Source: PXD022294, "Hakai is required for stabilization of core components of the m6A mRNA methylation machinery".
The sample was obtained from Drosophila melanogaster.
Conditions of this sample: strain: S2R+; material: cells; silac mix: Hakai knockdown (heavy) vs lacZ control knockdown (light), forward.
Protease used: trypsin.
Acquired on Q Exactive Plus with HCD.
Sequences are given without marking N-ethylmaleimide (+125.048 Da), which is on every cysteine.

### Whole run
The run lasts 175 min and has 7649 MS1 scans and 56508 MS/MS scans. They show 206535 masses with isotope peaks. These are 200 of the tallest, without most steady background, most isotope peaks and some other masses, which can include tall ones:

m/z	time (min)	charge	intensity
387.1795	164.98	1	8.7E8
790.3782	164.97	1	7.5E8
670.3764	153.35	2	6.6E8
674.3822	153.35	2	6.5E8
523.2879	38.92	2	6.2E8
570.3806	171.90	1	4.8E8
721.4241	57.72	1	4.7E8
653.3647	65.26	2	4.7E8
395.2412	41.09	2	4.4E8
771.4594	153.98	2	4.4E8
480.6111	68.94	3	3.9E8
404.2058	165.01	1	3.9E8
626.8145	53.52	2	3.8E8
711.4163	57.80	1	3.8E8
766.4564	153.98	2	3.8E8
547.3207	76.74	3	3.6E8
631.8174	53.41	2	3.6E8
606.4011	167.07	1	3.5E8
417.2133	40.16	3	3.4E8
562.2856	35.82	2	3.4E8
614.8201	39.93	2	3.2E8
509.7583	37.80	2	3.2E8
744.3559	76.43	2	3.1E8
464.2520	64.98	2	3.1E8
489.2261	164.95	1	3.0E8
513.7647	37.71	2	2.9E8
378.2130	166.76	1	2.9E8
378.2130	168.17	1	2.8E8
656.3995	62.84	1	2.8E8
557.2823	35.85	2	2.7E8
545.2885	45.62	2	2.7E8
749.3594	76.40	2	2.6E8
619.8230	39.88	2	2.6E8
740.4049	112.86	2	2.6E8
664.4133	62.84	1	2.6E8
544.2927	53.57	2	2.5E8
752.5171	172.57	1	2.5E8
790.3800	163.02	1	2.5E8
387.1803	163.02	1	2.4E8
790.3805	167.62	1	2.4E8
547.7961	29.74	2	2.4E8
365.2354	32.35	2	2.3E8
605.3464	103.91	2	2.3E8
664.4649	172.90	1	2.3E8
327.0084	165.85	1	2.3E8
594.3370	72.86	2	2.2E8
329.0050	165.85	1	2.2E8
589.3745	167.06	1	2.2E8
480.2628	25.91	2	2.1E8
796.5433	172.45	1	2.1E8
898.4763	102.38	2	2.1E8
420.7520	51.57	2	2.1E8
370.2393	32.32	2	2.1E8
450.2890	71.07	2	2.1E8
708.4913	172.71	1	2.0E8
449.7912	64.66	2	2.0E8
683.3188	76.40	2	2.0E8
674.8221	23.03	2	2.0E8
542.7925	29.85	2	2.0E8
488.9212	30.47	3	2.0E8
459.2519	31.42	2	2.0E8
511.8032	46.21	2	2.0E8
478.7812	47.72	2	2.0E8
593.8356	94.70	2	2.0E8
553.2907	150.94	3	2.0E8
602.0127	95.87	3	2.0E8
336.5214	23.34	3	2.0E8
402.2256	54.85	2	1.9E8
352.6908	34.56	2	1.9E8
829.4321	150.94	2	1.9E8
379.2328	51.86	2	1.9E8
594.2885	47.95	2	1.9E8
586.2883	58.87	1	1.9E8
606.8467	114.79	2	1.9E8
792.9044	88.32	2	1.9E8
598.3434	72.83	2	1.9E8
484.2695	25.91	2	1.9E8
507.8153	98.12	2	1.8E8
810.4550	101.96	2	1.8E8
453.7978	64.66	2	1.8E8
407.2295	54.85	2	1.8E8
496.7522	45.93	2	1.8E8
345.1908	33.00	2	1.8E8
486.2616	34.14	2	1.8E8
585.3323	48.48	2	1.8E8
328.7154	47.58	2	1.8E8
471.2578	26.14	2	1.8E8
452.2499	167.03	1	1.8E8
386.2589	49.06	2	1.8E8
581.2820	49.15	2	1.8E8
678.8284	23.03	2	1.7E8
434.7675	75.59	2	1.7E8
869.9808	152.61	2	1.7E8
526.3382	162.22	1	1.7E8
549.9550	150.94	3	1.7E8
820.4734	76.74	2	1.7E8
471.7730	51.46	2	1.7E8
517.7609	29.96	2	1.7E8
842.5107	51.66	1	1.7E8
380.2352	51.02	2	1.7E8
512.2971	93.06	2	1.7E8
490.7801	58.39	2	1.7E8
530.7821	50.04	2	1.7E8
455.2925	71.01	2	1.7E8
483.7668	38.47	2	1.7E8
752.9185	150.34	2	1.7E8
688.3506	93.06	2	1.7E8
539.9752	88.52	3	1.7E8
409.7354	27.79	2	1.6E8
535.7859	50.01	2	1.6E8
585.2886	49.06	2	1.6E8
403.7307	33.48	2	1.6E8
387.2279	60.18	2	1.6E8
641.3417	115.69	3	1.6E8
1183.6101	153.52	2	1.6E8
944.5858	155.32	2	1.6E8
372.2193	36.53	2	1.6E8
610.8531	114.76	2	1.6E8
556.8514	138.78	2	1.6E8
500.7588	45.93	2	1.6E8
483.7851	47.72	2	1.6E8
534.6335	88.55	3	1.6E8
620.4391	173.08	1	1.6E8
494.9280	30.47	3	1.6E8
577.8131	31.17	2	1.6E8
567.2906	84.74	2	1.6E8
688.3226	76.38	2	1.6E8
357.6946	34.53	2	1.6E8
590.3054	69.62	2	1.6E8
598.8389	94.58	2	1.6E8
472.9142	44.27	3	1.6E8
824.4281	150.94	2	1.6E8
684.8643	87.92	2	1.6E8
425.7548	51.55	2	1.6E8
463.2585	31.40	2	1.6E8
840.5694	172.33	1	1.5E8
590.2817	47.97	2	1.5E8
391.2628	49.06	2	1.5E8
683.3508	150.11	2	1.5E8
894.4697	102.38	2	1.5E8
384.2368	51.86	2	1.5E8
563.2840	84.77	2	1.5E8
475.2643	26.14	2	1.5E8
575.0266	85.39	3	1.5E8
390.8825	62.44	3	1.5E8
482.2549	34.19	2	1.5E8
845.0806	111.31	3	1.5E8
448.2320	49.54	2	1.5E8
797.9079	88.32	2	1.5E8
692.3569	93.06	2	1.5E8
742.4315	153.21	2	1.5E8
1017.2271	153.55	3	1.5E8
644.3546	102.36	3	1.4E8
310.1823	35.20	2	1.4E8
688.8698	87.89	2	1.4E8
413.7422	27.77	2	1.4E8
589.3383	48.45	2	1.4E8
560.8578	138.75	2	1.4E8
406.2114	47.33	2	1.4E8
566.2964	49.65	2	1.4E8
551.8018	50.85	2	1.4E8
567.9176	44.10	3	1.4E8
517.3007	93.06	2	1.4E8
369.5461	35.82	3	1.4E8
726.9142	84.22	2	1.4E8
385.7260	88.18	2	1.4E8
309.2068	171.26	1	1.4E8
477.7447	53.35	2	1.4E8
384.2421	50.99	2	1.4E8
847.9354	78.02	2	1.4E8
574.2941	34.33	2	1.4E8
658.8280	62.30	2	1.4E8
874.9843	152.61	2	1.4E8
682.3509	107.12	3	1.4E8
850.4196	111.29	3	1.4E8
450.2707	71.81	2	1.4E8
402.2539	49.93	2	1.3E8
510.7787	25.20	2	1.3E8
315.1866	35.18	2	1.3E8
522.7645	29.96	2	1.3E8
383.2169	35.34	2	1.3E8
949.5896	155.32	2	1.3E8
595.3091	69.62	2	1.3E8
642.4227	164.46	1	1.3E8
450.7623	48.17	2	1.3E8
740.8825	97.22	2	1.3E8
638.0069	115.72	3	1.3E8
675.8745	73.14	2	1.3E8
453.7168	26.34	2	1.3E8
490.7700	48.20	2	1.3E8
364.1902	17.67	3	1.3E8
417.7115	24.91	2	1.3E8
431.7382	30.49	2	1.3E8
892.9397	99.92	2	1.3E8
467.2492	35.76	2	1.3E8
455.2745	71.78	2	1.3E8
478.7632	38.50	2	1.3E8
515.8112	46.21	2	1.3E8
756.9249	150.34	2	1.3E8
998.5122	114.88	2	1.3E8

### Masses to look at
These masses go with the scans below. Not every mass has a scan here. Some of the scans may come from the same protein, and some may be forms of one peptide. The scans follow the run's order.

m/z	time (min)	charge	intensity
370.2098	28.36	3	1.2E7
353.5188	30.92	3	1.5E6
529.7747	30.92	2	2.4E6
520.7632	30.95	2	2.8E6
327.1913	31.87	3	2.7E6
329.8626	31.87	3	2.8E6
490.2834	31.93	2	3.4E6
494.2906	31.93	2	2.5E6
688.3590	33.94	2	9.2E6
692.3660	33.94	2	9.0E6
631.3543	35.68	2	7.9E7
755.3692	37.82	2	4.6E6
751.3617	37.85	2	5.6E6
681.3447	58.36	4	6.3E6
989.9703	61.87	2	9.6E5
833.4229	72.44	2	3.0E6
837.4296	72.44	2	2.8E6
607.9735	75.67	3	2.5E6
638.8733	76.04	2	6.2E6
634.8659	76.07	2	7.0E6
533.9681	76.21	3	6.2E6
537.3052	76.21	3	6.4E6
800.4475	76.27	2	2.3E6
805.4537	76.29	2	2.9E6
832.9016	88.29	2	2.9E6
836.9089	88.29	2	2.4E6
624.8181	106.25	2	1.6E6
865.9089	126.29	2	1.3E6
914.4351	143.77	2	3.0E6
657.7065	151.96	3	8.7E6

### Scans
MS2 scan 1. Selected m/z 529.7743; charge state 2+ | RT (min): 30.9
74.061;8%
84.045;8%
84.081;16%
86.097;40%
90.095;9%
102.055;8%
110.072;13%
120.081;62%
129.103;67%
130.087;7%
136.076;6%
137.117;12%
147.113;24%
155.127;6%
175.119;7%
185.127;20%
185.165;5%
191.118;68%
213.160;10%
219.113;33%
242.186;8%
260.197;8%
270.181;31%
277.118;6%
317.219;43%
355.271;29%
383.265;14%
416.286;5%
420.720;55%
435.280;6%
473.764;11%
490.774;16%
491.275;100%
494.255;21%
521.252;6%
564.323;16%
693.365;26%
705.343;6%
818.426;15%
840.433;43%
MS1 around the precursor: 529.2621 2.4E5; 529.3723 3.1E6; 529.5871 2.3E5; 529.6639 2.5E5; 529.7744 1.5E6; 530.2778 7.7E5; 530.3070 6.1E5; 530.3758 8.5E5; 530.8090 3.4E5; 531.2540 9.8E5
Possible sequences:
* AFFEENK[+8.0142]R[+10.0083] (0.99)
Peaks accounted for:
84.045	imm(E-H2O)
102.055	imm(E)
120.081	imm(F)
185.127	y1
191.118	a2
219.113	b2
420.720	y6²⁺
435.280	y3
494.255	y7²⁺
564.323	y4
693.365	y5
840.433	y6

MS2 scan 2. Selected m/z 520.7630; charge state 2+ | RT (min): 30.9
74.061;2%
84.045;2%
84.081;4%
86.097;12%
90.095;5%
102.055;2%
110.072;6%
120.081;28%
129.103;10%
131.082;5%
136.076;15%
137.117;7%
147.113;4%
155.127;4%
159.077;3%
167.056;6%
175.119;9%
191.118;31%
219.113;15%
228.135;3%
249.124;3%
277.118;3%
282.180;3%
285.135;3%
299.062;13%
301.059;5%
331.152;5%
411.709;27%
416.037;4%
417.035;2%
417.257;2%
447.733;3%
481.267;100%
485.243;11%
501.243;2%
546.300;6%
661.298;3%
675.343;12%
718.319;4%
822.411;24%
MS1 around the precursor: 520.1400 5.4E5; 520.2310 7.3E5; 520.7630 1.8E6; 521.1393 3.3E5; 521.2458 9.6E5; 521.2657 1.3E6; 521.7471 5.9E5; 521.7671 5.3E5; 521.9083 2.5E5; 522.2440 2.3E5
Relative to scan 1, the neutral mass is about 18.02 Da lighter. Shared peaks include that scan's b2. Shifted by that mass, divided by the ion's charge: scan 1's y3 to 417.257, y4 to 546.300, y5 to 675.343, y6 to 822.411, y6²⁺ to 411.709.
Possible sequences:
* AFFEENKR (0.99)
Peaks accounted for:
84.045	imm(E-H2O)
84.081	imm(K-NH3)
102.055	imm(E)
120.081	imm(F)
175.119	y1
191.118	a2
219.113	b2
249.124	int. FE-CO
277.118	int. FE
411.709	y6²⁺
417.257	y3
485.243	y7²⁺
546.300	y4
675.343	y5
822.411	y6

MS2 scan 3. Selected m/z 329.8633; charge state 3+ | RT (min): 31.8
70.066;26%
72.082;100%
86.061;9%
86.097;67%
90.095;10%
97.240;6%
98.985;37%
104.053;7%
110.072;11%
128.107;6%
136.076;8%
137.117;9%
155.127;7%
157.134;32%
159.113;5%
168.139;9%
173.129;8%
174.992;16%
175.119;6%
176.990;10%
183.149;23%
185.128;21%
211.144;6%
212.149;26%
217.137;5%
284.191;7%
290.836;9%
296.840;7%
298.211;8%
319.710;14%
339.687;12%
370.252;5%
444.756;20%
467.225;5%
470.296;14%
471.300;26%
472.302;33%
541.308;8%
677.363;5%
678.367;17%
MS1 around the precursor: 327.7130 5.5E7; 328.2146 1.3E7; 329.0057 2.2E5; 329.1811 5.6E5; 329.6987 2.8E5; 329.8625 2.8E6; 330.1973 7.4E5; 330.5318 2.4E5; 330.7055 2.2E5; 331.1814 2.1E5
Possible sequences:
* VPIHTLDGK[+8.0142] (0.99)
Peaks accounted for:
70.066	imm(P)
72.082	imm(V)
86.097	imm(L/I)
110.072	imm(H)
137.117	y1-H2O
155.127	y1
183.149	int. PI-CO
211.144	int. PI
212.149	y2
296.840	y8³⁺
339.687	y6²⁺
444.756	y8²⁺
467.225	int. HTLD
541.308	y5
677.363	int. PIHTLD
678.367	y6

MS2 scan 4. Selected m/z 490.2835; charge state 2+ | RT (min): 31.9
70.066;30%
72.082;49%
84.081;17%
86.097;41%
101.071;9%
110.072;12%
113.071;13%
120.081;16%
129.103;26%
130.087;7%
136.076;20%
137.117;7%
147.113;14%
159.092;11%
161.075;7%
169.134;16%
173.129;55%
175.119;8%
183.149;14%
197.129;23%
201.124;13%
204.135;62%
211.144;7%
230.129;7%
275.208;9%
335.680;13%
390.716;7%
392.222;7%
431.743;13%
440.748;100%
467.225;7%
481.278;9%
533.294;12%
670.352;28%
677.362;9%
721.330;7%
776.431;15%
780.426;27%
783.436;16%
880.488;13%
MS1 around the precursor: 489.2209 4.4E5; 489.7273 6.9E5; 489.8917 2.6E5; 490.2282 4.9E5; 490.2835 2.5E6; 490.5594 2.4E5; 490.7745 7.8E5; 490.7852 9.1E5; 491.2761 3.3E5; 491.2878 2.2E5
Against scan 3, this peptide measures about 8.02 Da lighter. Moved by the same mass, divided by the ion's charge: that scan's y1 to 147.113, y2 to 204.135, y5 to 533.294, y6 to 670.352, y6²⁺ to 335.680.
Possible sequences:
* VPIHTLDGK (0.99)
Peaks accounted for:
70.066	imm(P)
72.082	imm(V)
84.081	imm(K-NH3)
86.097	imm(L/I)
110.072	imm(H)
129.103	y1-H2O
130.087	y1-NH3
147.113	y1
169.134	a2
183.149	int. PI-CO
197.129	b2
204.135	y2
211.144	int. PI
335.680	y6²⁺
392.222	y7²⁺
431.743	y8-H2O²⁺
440.748	y8²⁺
467.225	int. HTLD
481.278	precursor-H2O²⁺
533.294	y5
670.352	y6
677.362	int. PIHTLD
776.431	b7
783.436	y7
880.488	y8

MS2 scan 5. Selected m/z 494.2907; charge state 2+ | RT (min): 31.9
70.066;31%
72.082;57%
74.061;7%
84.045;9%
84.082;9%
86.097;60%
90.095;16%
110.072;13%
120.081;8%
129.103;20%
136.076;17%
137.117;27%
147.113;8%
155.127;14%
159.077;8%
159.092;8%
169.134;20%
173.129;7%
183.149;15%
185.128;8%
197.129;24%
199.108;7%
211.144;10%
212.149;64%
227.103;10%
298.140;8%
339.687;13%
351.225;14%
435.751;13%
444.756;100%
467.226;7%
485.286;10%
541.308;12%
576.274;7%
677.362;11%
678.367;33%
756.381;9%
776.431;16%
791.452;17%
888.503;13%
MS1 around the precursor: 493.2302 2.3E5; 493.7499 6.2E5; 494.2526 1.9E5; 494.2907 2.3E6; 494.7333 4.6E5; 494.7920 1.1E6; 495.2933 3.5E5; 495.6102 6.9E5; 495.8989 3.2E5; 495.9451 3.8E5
The same neutral mass as scan 3, at another charge and at about the same time. Shared peaks include scan 3's y1, y2, y5, y6, y6²⁺ and y8²⁺.
Possible sequences:
* VPIHTLDGK[+8.0142] (0.99)
Peaks accounted for:
70.066	imm(P)
72.082	imm(V)
74.061	imm(T)
86.097	imm(L/I)
110.072	imm(H)
137.117	y1-H2O
155.127	y1
169.134	a2
183.149	int. PI-CO
197.129	b2
211.144	int. PI
212.149	y2
339.687	y6²⁺
435.751	y8-H2O²⁺
444.756	y8²⁺
467.226	int. HTLD
485.286	precursor-H2O²⁺
541.308	y5
677.362	int. PIHTLD
678.367	y6
776.431	b7
791.452	y7
888.503	y8

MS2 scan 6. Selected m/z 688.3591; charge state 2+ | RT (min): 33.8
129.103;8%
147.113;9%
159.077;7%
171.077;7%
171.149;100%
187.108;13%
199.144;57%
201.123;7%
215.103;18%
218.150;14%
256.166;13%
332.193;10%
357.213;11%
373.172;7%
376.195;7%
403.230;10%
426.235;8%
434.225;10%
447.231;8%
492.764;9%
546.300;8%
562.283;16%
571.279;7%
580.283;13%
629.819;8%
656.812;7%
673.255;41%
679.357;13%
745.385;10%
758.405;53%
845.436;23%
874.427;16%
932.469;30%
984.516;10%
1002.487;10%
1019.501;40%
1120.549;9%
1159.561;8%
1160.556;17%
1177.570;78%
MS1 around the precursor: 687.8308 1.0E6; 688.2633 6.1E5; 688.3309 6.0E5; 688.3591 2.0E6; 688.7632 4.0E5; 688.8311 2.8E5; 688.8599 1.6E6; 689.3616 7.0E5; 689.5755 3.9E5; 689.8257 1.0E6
Possible sequences:
* VVGTSSSPVGASEAK (0.99)
Peaks accounted for:
129.103	y1-H2O
147.113	y1
159.077	int. GT
171.149	a2
199.144	b2
201.123	y2-NH3
218.150	y2
256.166	b3
357.213	b4
426.235	b5-H2O
434.225	y4
562.283	y6
580.283	y13-H2O²⁺
629.819	y14-H2O²⁺
679.357	precursor-H2O²⁺
758.405	y8
845.436	y9
932.469	y10
1019.501	y11
1120.549	y12
1159.561	y13-H2O
1177.570	y13

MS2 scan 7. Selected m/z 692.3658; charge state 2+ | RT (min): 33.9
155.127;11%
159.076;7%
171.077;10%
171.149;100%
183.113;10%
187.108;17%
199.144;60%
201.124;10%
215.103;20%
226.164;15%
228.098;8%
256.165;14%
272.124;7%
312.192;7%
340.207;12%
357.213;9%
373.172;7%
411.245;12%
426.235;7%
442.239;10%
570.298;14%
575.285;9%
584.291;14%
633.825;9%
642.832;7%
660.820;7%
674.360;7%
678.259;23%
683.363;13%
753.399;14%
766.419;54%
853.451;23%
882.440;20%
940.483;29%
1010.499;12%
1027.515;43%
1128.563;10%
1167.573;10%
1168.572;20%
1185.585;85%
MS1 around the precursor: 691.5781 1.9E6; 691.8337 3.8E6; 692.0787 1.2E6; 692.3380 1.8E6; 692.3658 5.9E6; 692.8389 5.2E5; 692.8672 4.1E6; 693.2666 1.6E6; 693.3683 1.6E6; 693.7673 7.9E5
Compared with scan 6, the neutral mass is about 8.01 Da heavier. Recurring here: that scan's b2, b3 and b4. Shifted by that mass: that scan's y1 to 155.127, y2 to 226.164, y4 to 442.239, y6 to 570.298, y8 to 766.419.
Possible sequences:
* VVGTSSSPVGASEAK[+8.0142] (0.99)
Peaks accounted for:
155.127	y1
159.076	int. GT
171.149	a2
199.144	b2
226.164	y2
256.165	b3
272.124	int. SSP
357.213	b4
426.235	b5-H2O
442.239	y4
570.298	y6
584.291	y13-H2O²⁺
633.825	y14-H2O²⁺
642.832	y14²⁺
683.363	precursor-H2O²⁺
766.419	y8
853.451	y9
940.483	y10
1027.515	y11
1128.563	y12
1167.573	y13-H2O
1185.585	y13

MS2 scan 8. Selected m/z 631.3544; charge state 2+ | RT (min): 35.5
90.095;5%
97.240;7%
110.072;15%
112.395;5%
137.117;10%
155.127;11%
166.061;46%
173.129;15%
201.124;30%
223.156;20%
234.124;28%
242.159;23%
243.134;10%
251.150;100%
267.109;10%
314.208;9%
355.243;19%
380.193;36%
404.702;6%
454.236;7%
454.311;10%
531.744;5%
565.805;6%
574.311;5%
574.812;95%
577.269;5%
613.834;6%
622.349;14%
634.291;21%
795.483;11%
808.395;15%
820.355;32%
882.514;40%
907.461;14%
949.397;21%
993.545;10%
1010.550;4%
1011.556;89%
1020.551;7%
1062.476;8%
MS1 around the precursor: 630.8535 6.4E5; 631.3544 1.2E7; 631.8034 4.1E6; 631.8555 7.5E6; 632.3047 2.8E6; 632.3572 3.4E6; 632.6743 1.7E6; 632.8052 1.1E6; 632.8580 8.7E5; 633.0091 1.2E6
Possible sequences: unknown

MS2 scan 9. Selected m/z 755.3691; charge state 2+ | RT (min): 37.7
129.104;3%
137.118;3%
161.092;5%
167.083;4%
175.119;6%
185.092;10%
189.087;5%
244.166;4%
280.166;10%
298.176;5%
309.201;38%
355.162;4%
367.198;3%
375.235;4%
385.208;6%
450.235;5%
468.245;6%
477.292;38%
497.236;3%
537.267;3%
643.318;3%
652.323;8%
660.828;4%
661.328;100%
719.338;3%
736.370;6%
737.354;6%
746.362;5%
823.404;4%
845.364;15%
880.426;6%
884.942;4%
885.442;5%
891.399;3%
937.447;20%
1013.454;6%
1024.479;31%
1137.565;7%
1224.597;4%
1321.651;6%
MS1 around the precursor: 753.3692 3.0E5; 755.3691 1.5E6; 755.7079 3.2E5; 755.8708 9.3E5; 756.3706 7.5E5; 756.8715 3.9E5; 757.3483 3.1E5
Possible sequences:
* STPSLSGGSGSDPAPGK[+8.0142] (0.99)
Peaks accounted for:
137.118	y1-H2O
161.092	a2
167.083	int. PS-H2O
185.092	int. PS
189.087	b2
280.166	int. PSL-H2O
298.176	int. PSL
309.201	y3
355.162	b4-H2O
385.208	int. PSLS
468.245	b5-H2O
477.292	y5
652.323	y15-H2O²⁺
661.328	y15²⁺
736.370	y8
746.362	precursor-H2O²⁺
823.404	y9
880.426	y10
937.447	y11
1024.479	y12
1137.565	y13
1224.597	y14
1321.651	y15

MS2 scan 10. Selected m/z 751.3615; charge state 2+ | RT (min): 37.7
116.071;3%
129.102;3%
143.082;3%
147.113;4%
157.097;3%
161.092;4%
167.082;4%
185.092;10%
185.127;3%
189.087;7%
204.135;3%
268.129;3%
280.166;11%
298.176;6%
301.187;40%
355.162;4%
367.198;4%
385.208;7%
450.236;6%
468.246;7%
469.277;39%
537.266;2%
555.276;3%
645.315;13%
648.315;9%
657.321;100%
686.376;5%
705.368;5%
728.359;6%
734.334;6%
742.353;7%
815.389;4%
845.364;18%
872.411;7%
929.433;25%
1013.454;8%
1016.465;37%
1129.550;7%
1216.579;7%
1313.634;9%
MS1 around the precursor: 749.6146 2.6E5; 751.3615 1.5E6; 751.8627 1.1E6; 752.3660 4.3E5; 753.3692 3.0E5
Against scan 9, the neutral mass is about 8.02 Da lighter. Recurring here: scan 9's b2. Shifted by that mass: that scan's y3 to 301.187, y5 to 469.277, y8 to 728.359, y9 to 815.389, y10 to 872.411.
Possible sequences:
* STPSLSGGSGSDPAPGK (0.99)
Peaks accounted for:
129.102	y1-H2O
147.113	y1
157.097	int. PS-CO
161.092	a2
167.082	int. PS-H2O
185.092	int. PS
189.087	b2
204.135	y2
268.129	b3-H2O
280.166	int. PSL-H2O
298.176	int. PSL
301.187	y3
355.162	b4-H2O
385.208	int. PSLS
468.246	b5-H2O
469.277	y5
555.276	b6-H2O
648.315	y15-H2O²⁺
657.321	y15²⁺
728.359	y8
742.353	precursor-H2O²⁺
815.389	y9
872.411	y10
929.433	y11
1016.465	y12
1129.550	y13
1216.579	y14
1313.634	y15

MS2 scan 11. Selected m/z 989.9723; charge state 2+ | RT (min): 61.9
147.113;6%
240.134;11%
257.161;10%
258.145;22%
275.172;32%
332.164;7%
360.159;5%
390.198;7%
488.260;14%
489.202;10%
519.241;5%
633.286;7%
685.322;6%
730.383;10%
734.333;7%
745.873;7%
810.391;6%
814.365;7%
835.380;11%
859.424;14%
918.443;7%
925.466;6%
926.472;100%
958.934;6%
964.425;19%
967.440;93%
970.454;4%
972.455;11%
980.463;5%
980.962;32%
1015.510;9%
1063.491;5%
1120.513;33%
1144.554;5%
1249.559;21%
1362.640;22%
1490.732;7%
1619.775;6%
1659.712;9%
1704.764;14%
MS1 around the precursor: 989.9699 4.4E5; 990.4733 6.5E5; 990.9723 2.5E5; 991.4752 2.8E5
Possible sequences: not identified

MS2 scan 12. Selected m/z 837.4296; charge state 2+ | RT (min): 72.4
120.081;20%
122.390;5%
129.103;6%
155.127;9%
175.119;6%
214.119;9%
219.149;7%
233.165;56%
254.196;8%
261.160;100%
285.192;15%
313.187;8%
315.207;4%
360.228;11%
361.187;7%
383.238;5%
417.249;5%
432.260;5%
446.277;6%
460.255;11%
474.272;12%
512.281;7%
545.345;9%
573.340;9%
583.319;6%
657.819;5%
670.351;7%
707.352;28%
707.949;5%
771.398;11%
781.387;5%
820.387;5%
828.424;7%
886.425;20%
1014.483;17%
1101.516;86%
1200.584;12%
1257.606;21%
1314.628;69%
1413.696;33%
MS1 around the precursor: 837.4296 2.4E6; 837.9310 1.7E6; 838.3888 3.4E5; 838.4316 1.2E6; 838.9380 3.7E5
Possible sequences:
* IFVGGVSQDTSAEEVK[+8.0142] (0.99)
Peaks accounted for:
120.081	imm(F)
155.127	y1
214.119	int. VGG
233.165	a2
254.196	y2
261.160	b2
313.187	int. VGGV
360.228	b3
361.187	int. FVGG
383.238	y3
417.249	b4
446.277	a5
474.272	b5
512.281	y4
545.345	a6
573.340	b6
583.319	y5
657.819	y13²⁺
670.351	y6
707.352	y14²⁺
771.398	y7
828.424	precursor-H2O²⁺
886.425	y8
1014.483	y9
1101.516	y10
1200.584	y11
1257.606	y12
1314.628	y13
1413.696	y14

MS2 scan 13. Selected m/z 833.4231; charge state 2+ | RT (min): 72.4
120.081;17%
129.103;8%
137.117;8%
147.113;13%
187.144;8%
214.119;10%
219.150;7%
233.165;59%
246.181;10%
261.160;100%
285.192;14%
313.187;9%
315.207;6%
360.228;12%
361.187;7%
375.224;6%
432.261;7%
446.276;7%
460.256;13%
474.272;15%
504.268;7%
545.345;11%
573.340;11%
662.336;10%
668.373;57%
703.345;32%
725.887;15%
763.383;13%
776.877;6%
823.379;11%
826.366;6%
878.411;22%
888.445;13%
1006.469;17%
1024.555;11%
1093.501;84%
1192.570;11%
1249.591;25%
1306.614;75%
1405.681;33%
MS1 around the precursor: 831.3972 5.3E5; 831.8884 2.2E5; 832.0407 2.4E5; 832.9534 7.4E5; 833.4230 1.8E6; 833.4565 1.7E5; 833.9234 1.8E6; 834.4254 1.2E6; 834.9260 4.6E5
Compared with scan 12, this peptide measures about 8.01 Da lighter. The peaks in common include scan 12's b2, b3, b5 and b6. Moved by the same mass: that scan's y1 to 147.113, y2 to 246.181, y3 to 375.224, y4 to 504.268, y6 to 662.336.
Possible sequences:
* IFVGGVSQDTSAEEVK (0.99)
Peaks accounted for:
120.081	imm(F)
129.103	y1-H2O
147.113	y1
214.119	int. VGG
233.165	a2
246.181	y2
261.160	b2
313.187	int. VGGV
360.228	b3
361.187	int. FVGG
375.224	y3
446.276	a5
474.272	b5
504.268	y4
545.345	a6
573.340	b6
662.336	y6
703.345	y14²⁺
763.383	y7
776.877	y15²⁺
878.411	y8
1006.469	y9
1093.501	y10
1192.570	y11
1249.591	y12
1306.614	y13
1405.681	y14

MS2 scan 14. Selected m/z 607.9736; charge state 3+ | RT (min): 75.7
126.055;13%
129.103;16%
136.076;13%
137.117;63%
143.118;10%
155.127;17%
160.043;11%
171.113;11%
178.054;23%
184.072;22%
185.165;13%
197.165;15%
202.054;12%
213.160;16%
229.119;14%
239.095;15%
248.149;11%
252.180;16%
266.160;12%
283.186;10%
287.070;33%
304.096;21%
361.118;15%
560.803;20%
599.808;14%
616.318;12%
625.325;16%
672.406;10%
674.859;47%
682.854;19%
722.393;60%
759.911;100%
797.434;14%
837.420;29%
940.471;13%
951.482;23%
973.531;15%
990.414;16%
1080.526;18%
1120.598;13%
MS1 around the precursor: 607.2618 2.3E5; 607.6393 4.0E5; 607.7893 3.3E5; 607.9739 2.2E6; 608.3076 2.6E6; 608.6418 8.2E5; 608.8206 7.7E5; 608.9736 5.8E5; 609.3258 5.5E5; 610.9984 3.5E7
Possible sequences:
* QVNDPLM[+15.9949]ASQVDFGKR isolated at M+1 (0.50)
Peaks accounted for:
625.325	y11-H2O²⁺
682.854	y12²⁺

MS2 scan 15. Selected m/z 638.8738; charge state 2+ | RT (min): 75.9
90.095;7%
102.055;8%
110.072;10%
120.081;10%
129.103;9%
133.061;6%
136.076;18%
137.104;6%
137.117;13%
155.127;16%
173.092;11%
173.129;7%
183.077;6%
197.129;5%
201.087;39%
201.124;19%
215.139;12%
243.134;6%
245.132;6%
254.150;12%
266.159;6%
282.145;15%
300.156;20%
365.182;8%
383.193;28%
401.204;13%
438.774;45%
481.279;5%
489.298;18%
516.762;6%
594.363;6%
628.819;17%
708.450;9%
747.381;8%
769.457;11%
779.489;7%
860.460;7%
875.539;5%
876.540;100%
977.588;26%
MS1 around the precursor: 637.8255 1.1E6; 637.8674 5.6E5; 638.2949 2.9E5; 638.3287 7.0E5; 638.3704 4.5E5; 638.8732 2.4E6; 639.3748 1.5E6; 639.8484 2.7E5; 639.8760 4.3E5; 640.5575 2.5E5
Possible sequences:
* EAVTPAAQLLQK[+8.0142] (0.99)
Peaks accounted for:
102.055	a1
137.117	y1-H2O
155.127	y1
173.092	a2
173.129	int. VT-CO
183.077	b2-H2O
201.087	b2
201.124	int. VT
266.159	y2-NH3
282.145	b3-H2O
300.156	b3
383.193	b4-H2O
401.204	b4
438.774	y8²⁺
481.279	int. PAAQL
489.298	y9²⁺
594.363	int. PAAQLL
708.450	y6
779.489	y7
876.540	y8
977.588	y9

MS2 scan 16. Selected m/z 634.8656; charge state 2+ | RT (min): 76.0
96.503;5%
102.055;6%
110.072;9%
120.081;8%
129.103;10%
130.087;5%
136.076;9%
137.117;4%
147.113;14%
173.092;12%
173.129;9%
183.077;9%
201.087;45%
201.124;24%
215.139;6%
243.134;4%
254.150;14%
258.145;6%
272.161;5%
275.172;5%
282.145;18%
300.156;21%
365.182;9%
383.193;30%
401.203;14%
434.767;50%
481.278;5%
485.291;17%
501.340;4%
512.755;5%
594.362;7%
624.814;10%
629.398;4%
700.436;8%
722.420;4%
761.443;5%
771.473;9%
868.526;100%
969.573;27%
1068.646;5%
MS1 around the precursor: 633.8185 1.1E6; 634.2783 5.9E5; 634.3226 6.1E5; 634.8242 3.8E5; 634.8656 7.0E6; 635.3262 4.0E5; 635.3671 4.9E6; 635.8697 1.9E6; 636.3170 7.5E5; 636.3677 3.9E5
Compared with scan 15, the neutral mass is about 8.02 Da lighter. The peaks in common include scan 15's b2, b3 and b4. Shifted by that mass, divided by the ion's charge: that scan's y1 to 147.113, y6 to 700.436, y7 to 771.473, y8 to 868.526, y8²⁺ to 434.767.
Possible sequences:
* EAVTPAAQLLQK (0.99)
Peaks accounted for:
102.055	a1
129.103	y1-H2O
130.087	y1-NH3
147.113	y1
173.092	a2
173.129	int. VT-CO
183.077	b2-H2O
201.087	b2
201.124	int. VT
258.145	y2-NH3
272.161	a3
275.172	y2
282.145	b3-H2O
300.156	b3
383.193	b4-H2O
401.203	b4
434.767	y8²⁺
481.278	int. PAAQL
485.291	y9²⁺
501.340	y4
594.362	int. PAAQLL
629.398	y5
700.436	y6
771.473	y7
868.526	y8
969.573	y9
1068.646	y10

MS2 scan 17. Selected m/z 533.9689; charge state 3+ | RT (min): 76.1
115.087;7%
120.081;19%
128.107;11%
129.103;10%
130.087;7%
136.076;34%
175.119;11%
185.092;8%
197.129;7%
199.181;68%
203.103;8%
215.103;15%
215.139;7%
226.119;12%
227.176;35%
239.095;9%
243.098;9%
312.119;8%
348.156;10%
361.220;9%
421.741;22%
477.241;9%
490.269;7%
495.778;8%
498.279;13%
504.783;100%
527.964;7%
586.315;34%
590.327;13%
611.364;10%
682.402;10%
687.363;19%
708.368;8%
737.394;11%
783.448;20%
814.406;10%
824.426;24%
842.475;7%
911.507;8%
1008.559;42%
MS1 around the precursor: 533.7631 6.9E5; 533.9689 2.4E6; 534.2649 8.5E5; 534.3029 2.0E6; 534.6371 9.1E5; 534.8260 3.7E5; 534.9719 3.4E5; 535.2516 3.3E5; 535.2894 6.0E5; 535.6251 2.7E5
Possible sequences:
* LLTTYPQTALHSVR (0.99)
Peaks accounted for:
136.076	imm(Y)
175.119	y1
185.092	int. TT-H2O
197.129	int. LT-H2O
199.181	a2
203.103	int. TT
215.139	int. LT
226.119	int. PQ
227.176	b2
361.220	y3
495.778	y9-H2O²⁺
498.279	y4
504.783	y9²⁺
527.964	precursor-H2O³⁺
586.315	y10²⁺
611.364	y5
682.402	y6
687.363	y12²⁺
783.448	y7
911.507	y8
1008.559	y9

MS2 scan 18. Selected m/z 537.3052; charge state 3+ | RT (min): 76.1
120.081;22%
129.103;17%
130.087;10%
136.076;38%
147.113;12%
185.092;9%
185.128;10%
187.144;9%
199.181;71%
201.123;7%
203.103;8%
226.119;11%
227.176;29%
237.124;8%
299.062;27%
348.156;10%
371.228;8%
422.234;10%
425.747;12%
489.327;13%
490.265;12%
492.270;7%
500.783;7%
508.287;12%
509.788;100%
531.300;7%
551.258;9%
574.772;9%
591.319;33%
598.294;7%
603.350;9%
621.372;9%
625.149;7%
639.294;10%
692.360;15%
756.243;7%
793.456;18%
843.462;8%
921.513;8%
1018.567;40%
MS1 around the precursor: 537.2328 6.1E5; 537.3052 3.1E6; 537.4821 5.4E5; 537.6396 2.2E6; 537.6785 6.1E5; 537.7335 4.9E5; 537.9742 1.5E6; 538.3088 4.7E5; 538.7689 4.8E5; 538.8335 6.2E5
Compared with scan 17, this peptide measures about 10.01 Da heavier. Shared peaks include scan 17's b2. Shifted by that mass: scan 17's y1 to 185.128, y3 to 371.228, y4 to 508.287, y5 to 621.372, y7 to 793.456.
Possible sequences:
* LLTTYPQTALHSVR[+10.0083] (0.99)
Peaks accounted for:
136.076	imm(Y)
185.092	int. TT-H2O
185.128	y1
199.181	a2
203.103	int. TT
226.119	int. PQ
227.176	b2
371.228	y3
500.783	y9-H2O²⁺
508.287	y4
509.788	y9²⁺
531.300	precursor-H2O³⁺
591.319	y10²⁺
621.372	y5
793.456	y7
921.513	y8
1018.567	y9

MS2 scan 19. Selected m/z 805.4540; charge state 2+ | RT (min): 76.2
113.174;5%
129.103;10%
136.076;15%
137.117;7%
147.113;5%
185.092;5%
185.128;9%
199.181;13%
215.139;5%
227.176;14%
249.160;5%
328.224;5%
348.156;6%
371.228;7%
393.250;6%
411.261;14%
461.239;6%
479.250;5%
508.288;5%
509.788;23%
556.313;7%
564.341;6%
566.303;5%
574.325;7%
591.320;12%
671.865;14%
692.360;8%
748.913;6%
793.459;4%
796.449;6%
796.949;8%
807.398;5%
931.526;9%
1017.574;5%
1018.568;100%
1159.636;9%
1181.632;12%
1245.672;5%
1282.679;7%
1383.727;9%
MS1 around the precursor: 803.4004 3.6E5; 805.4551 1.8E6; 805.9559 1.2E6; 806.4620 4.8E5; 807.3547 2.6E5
Same neutral mass as scan 18, in a different charge state and at about the same time. The peaks in common include scan 18's b2, y1, y3, y4, y7, y9, y9²⁺ and y10²⁺.
Possible sequences:
* LLTTYPQTALHSVR[+10.0083] (0.99)
Peaks accounted for:
136.076	imm(Y)
185.128	y1
199.181	a2
215.139	int. LT
227.176	b2
328.224	b3
371.228	y3
411.261	b4-H2O
479.250	int. LTTY
508.288	y4
509.788	y9²⁺
574.325	b5-H2O
591.320	y10²⁺
692.360	y12²⁺
748.913	y13²⁺
793.459	y7
796.449	precursor-H2O²⁺
796.949	precursor-H2O²⁺ isotope
1018.568	y9
1181.632	y10
1282.679	y11
1383.727	y12

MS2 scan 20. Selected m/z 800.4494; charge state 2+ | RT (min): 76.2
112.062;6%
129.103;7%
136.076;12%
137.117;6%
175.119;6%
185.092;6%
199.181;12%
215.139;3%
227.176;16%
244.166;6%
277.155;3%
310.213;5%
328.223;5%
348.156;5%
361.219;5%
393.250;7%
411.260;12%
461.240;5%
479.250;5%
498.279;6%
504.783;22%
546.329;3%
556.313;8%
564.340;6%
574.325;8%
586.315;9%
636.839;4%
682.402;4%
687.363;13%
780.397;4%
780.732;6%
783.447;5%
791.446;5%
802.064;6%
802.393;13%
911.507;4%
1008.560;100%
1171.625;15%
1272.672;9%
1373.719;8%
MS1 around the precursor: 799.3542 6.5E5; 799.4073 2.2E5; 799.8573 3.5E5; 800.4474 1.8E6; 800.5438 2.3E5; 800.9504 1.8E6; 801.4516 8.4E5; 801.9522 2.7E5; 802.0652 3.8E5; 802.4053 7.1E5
Same neutral mass as scan 17, at another charge and at about the same time. Recurring here: scan 17's y4, y6, y7, y8, y9, y9²⁺, y10²⁺ and y12²⁺.
Possible sequences:
* LLTTYPQTALHSVR (0.99)
Peaks accounted for:
136.076	imm(Y)
175.119	y1
199.181	a2
215.139	int. LT
227.176	b2
310.213	b3-H2O
328.223	b3
361.219	y3
411.260	b4-H2O
479.250	int. LTTY
498.279	y4
504.783	y9²⁺
574.325	b5-H2O
586.315	y10²⁺
636.839	y11²⁺
682.402	y6
687.363	y12²⁺
783.447	y7
791.446	precursor-H2O²⁺
911.507	y8
1008.560	y9
1171.625	y10
1272.672	y11
1373.719	y12

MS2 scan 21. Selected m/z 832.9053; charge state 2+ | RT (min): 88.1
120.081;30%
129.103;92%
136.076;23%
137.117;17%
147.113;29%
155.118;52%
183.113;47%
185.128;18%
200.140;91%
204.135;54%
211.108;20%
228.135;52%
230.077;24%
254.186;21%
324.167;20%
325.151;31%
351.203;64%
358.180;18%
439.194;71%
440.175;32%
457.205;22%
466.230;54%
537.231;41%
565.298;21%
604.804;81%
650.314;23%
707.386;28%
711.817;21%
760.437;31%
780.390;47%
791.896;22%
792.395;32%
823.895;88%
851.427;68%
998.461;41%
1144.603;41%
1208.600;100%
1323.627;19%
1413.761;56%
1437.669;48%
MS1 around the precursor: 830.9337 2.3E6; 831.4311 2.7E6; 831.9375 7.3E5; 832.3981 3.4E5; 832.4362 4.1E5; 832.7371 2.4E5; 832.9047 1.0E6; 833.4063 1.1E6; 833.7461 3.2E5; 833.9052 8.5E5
Possible sequences:
* QVNDPLM[+15.9949]ASQVDFGK (0.99)
Peaks accounted for:
120.081	imm(F)
129.103	y1-H2O
147.113	y1
200.140	a2
204.135	y2
211.108	b2-NH3
228.135	b2
230.077	int. ND
324.167	b3-H2O
325.151	b3-NH3
351.203	y3
358.180	int. PLM[+15.9949]
439.194	b4-H2O
440.175	b4-NH3
457.205	b4
466.230	y4
537.231	b5-NH3
565.298	y5
604.804	y11²⁺
650.314	b6-NH3
780.390	y7
823.895	precursor-H2O²⁺
851.427	y8
998.461	y9
1144.603	y11-CH4SO
1208.600	y11
1323.627	y12
1437.669	y13

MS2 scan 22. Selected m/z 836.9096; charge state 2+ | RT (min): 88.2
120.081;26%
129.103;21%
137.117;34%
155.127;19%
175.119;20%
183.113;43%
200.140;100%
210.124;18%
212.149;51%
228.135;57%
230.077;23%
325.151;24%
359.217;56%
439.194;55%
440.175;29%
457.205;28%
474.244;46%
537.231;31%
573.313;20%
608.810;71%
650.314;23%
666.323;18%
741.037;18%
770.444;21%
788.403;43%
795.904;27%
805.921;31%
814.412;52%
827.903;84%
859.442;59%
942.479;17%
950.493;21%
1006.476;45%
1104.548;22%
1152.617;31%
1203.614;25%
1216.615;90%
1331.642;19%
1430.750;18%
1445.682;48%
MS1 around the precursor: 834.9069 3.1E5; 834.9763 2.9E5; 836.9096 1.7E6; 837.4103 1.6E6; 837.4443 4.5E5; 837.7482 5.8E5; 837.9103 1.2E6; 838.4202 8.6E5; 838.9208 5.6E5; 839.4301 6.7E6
Relative to scan 21, the neutral mass is about 8.01 Da heavier. The peaks in common include scan 21's b2 and b4. Shifted by that mass: scan 21's y1 to 155.127, y2 to 212.149, y3 to 359.217, y4 to 474.244, y5 to 573.313.
Possible sequences:
* QVNDPLM[+15.9949]ASQVDFGK[+8.0142] (0.99)
Peaks accounted for:
120.081	imm(F)
137.117	y1-H2O
155.127	y1
200.140	a2
210.124	b2-H2O
212.149	y2
228.135	b2
230.077	int. ND
325.151	b3-NH3
359.217	y3
439.194	b4-H2O
440.175	b4-NH3
457.205	b4
474.244	y4
537.231	b5-NH3
573.313	y5
608.810	y11²⁺
650.314	b6-NH3
666.323	y12²⁺
788.403	y7
827.903	precursor-H2O²⁺
859.442	y8
942.479	y9-CH4SO
1006.476	y9
1152.617	y11-CH4SO
1216.615	y11
1331.642	y12
1445.682	y13

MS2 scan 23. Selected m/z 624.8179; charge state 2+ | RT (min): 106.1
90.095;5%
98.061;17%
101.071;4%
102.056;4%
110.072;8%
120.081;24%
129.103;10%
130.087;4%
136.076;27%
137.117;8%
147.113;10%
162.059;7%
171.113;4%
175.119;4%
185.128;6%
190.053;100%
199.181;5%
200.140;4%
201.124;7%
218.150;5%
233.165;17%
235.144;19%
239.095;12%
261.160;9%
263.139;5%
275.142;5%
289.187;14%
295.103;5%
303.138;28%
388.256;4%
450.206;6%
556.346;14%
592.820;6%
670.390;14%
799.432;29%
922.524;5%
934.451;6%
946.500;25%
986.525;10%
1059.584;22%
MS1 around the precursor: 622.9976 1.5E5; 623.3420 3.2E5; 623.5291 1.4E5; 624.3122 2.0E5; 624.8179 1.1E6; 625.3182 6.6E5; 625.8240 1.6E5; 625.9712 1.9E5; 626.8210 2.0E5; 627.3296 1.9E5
Possible sequences:
* [+42.0106]-M[+15.9949]LFENPAVAAK (0.99)
Peaks accounted for:
102.056	imm(E)
120.081	imm(F)
129.103	y1-H2O
130.087	y1-NH3
147.113	y1
162.059	a1
171.113	int. AV
190.053	b1
200.140	y2-H2O
201.124	y2-NH3
218.150	y2
233.165	int. LF-CO
261.160	int. LF
275.142	a2
289.187	y3
303.138	b2
388.256	y4
450.206	b3
556.346	y6
592.820	precursor-CH4SO²⁺
670.390	y7
799.432	y8
946.500	y9
1059.584	y10

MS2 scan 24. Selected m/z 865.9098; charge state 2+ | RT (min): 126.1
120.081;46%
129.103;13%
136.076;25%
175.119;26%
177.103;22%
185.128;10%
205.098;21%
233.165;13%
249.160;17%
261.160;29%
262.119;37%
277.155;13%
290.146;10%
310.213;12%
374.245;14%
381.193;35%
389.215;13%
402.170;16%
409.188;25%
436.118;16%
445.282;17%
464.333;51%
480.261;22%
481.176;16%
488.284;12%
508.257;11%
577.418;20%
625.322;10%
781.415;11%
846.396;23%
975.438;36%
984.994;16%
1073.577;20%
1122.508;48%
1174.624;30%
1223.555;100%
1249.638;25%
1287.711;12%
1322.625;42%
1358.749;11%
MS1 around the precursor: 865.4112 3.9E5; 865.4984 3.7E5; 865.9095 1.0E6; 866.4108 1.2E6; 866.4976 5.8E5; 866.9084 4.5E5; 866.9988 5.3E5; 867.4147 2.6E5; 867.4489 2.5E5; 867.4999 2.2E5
Possible sequences:
* GFGFVTFENEDVVDR (0.99)
Peaks accounted for:
120.081	imm(F)
175.119	y1
177.103	a2
205.098	b2
262.119	b3
290.146	y2
381.193	a4
389.215	y3
409.188	b4
480.261	a5
488.284	y4
508.257	b5
846.396	y7
975.438	y8
1122.508	y9
1223.555	y10
1322.625	y11
Likely also present: LFIALTGIQYAGSHLK, 2+, precursor 866.50. Ions: b2 261.160, b3 374.245, b4 445.282, y10 1073.577, y11 1174.624, y12 1287.711, y13 1358.749

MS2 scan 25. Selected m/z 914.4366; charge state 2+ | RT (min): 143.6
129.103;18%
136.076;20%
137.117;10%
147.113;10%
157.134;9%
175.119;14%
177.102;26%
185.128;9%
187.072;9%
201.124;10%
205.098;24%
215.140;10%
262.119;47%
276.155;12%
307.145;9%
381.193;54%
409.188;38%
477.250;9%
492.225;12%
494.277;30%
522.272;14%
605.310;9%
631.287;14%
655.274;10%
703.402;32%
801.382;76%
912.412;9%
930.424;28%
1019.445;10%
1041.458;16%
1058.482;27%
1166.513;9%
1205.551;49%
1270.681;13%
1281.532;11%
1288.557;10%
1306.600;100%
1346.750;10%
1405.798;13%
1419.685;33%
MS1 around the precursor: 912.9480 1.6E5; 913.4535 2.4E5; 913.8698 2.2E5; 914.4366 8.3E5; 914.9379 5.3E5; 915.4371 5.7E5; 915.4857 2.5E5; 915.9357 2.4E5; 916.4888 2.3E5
Possible sequences:
* GFGFITFQEPCTVEK (0.99)
Peaks accounted for:
129.103	y1-H2O
147.113	y1
177.102	a2
201.124	int. TV
205.098	b2
215.140	int. IT
262.119	b3
276.155	y2
381.193	a4
409.188	b4
494.277	a5
522.272	b5
605.310	b6-H2O
655.274	int. PCTVE
801.382	y6
912.412	y7-H2O
930.424	y7
1041.458	y8-NH3
1058.482	y8
1205.551	y9
1306.600	y10
1419.685	y11

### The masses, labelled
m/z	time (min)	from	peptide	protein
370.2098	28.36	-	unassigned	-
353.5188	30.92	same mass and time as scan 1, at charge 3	AFFEENK[+8.0142]R[+10.0083]	Ddx56
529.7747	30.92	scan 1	AFFEENK[+8.0142]R[+10.0083]	Ddx56
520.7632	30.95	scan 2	AFFEENKR	Ddx56
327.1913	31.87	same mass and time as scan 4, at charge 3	VPIHTLDGK	msi
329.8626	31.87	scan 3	VPIHTLDGK[+8.0142]	msi
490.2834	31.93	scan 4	VPIHTLDGK	msi
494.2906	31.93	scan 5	VPIHTLDGK[+8.0142]	msi
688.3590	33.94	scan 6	VVGTSSSPVGASEAK	Ddx56
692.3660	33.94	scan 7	VVGTSSSPVGASEAK[+8.0142]	Ddx56
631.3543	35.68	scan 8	unassigned	-
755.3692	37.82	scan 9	STPSLSGGSGSDPAPGK[+8.0142]	msi
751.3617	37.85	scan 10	STPSLSGGSGSDPAPGK	msi
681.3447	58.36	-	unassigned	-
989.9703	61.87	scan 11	unassigned	-
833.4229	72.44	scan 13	IFVGGVSQDTSAEEVK	msi
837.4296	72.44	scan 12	IFVGGVSQDTSAEEVK[+8.0142]	msi
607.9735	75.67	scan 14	QVNDPLM[+15.9949]ASQVDFGKR isolated at M+1 (uncertain)	Ddx56, if the peptide is right
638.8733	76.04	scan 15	EAVTPAAQLLQK[+8.0142]	msi
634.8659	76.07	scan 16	EAVTPAAQLLQK	msi
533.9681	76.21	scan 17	LLTTYPQTALHSVR	msi
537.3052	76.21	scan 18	LLTTYPQTALHSVR[+10.0083]	msi
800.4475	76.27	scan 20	LLTTYPQTALHSVR	msi
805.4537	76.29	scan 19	LLTTYPQTALHSVR[+10.0083]	msi
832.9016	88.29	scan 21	QVNDPLM[+15.9949]ASQVDFGK	Ddx56
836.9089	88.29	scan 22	QVNDPLM[+15.9949]ASQVDFGK[+8.0142]	Ddx56
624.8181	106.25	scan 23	[+42.0106]-M[+15.9949]LFENPAVAAK	msi
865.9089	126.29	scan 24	GFGFVTFENEDVVDR	msi
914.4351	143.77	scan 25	GFGFITFQEPCTVEK	msi
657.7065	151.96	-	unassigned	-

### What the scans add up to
- Scans 1, 2, 6, 7, 21 and 22: 3 peptides of Probable ATP-dependent RNA helicase DDX56 (Ddx56, Q9VRI0). These scans cover residues 464-471, 506-520 and 534-548 of its 560 residues. Scan 14 may belong here too.
- Scans 3, 4, 5, 9, 10, 12, 13, 15, 16, 17, 18, 19, 20, 23, 24 and 25: 8 peptides of RH49436p (msi, Q8MS04). These scans cover residues 1-11, 188-204, 245-259, 263-271, 293-308, 333-347, 370-381 and 463-476 of its 634 residues.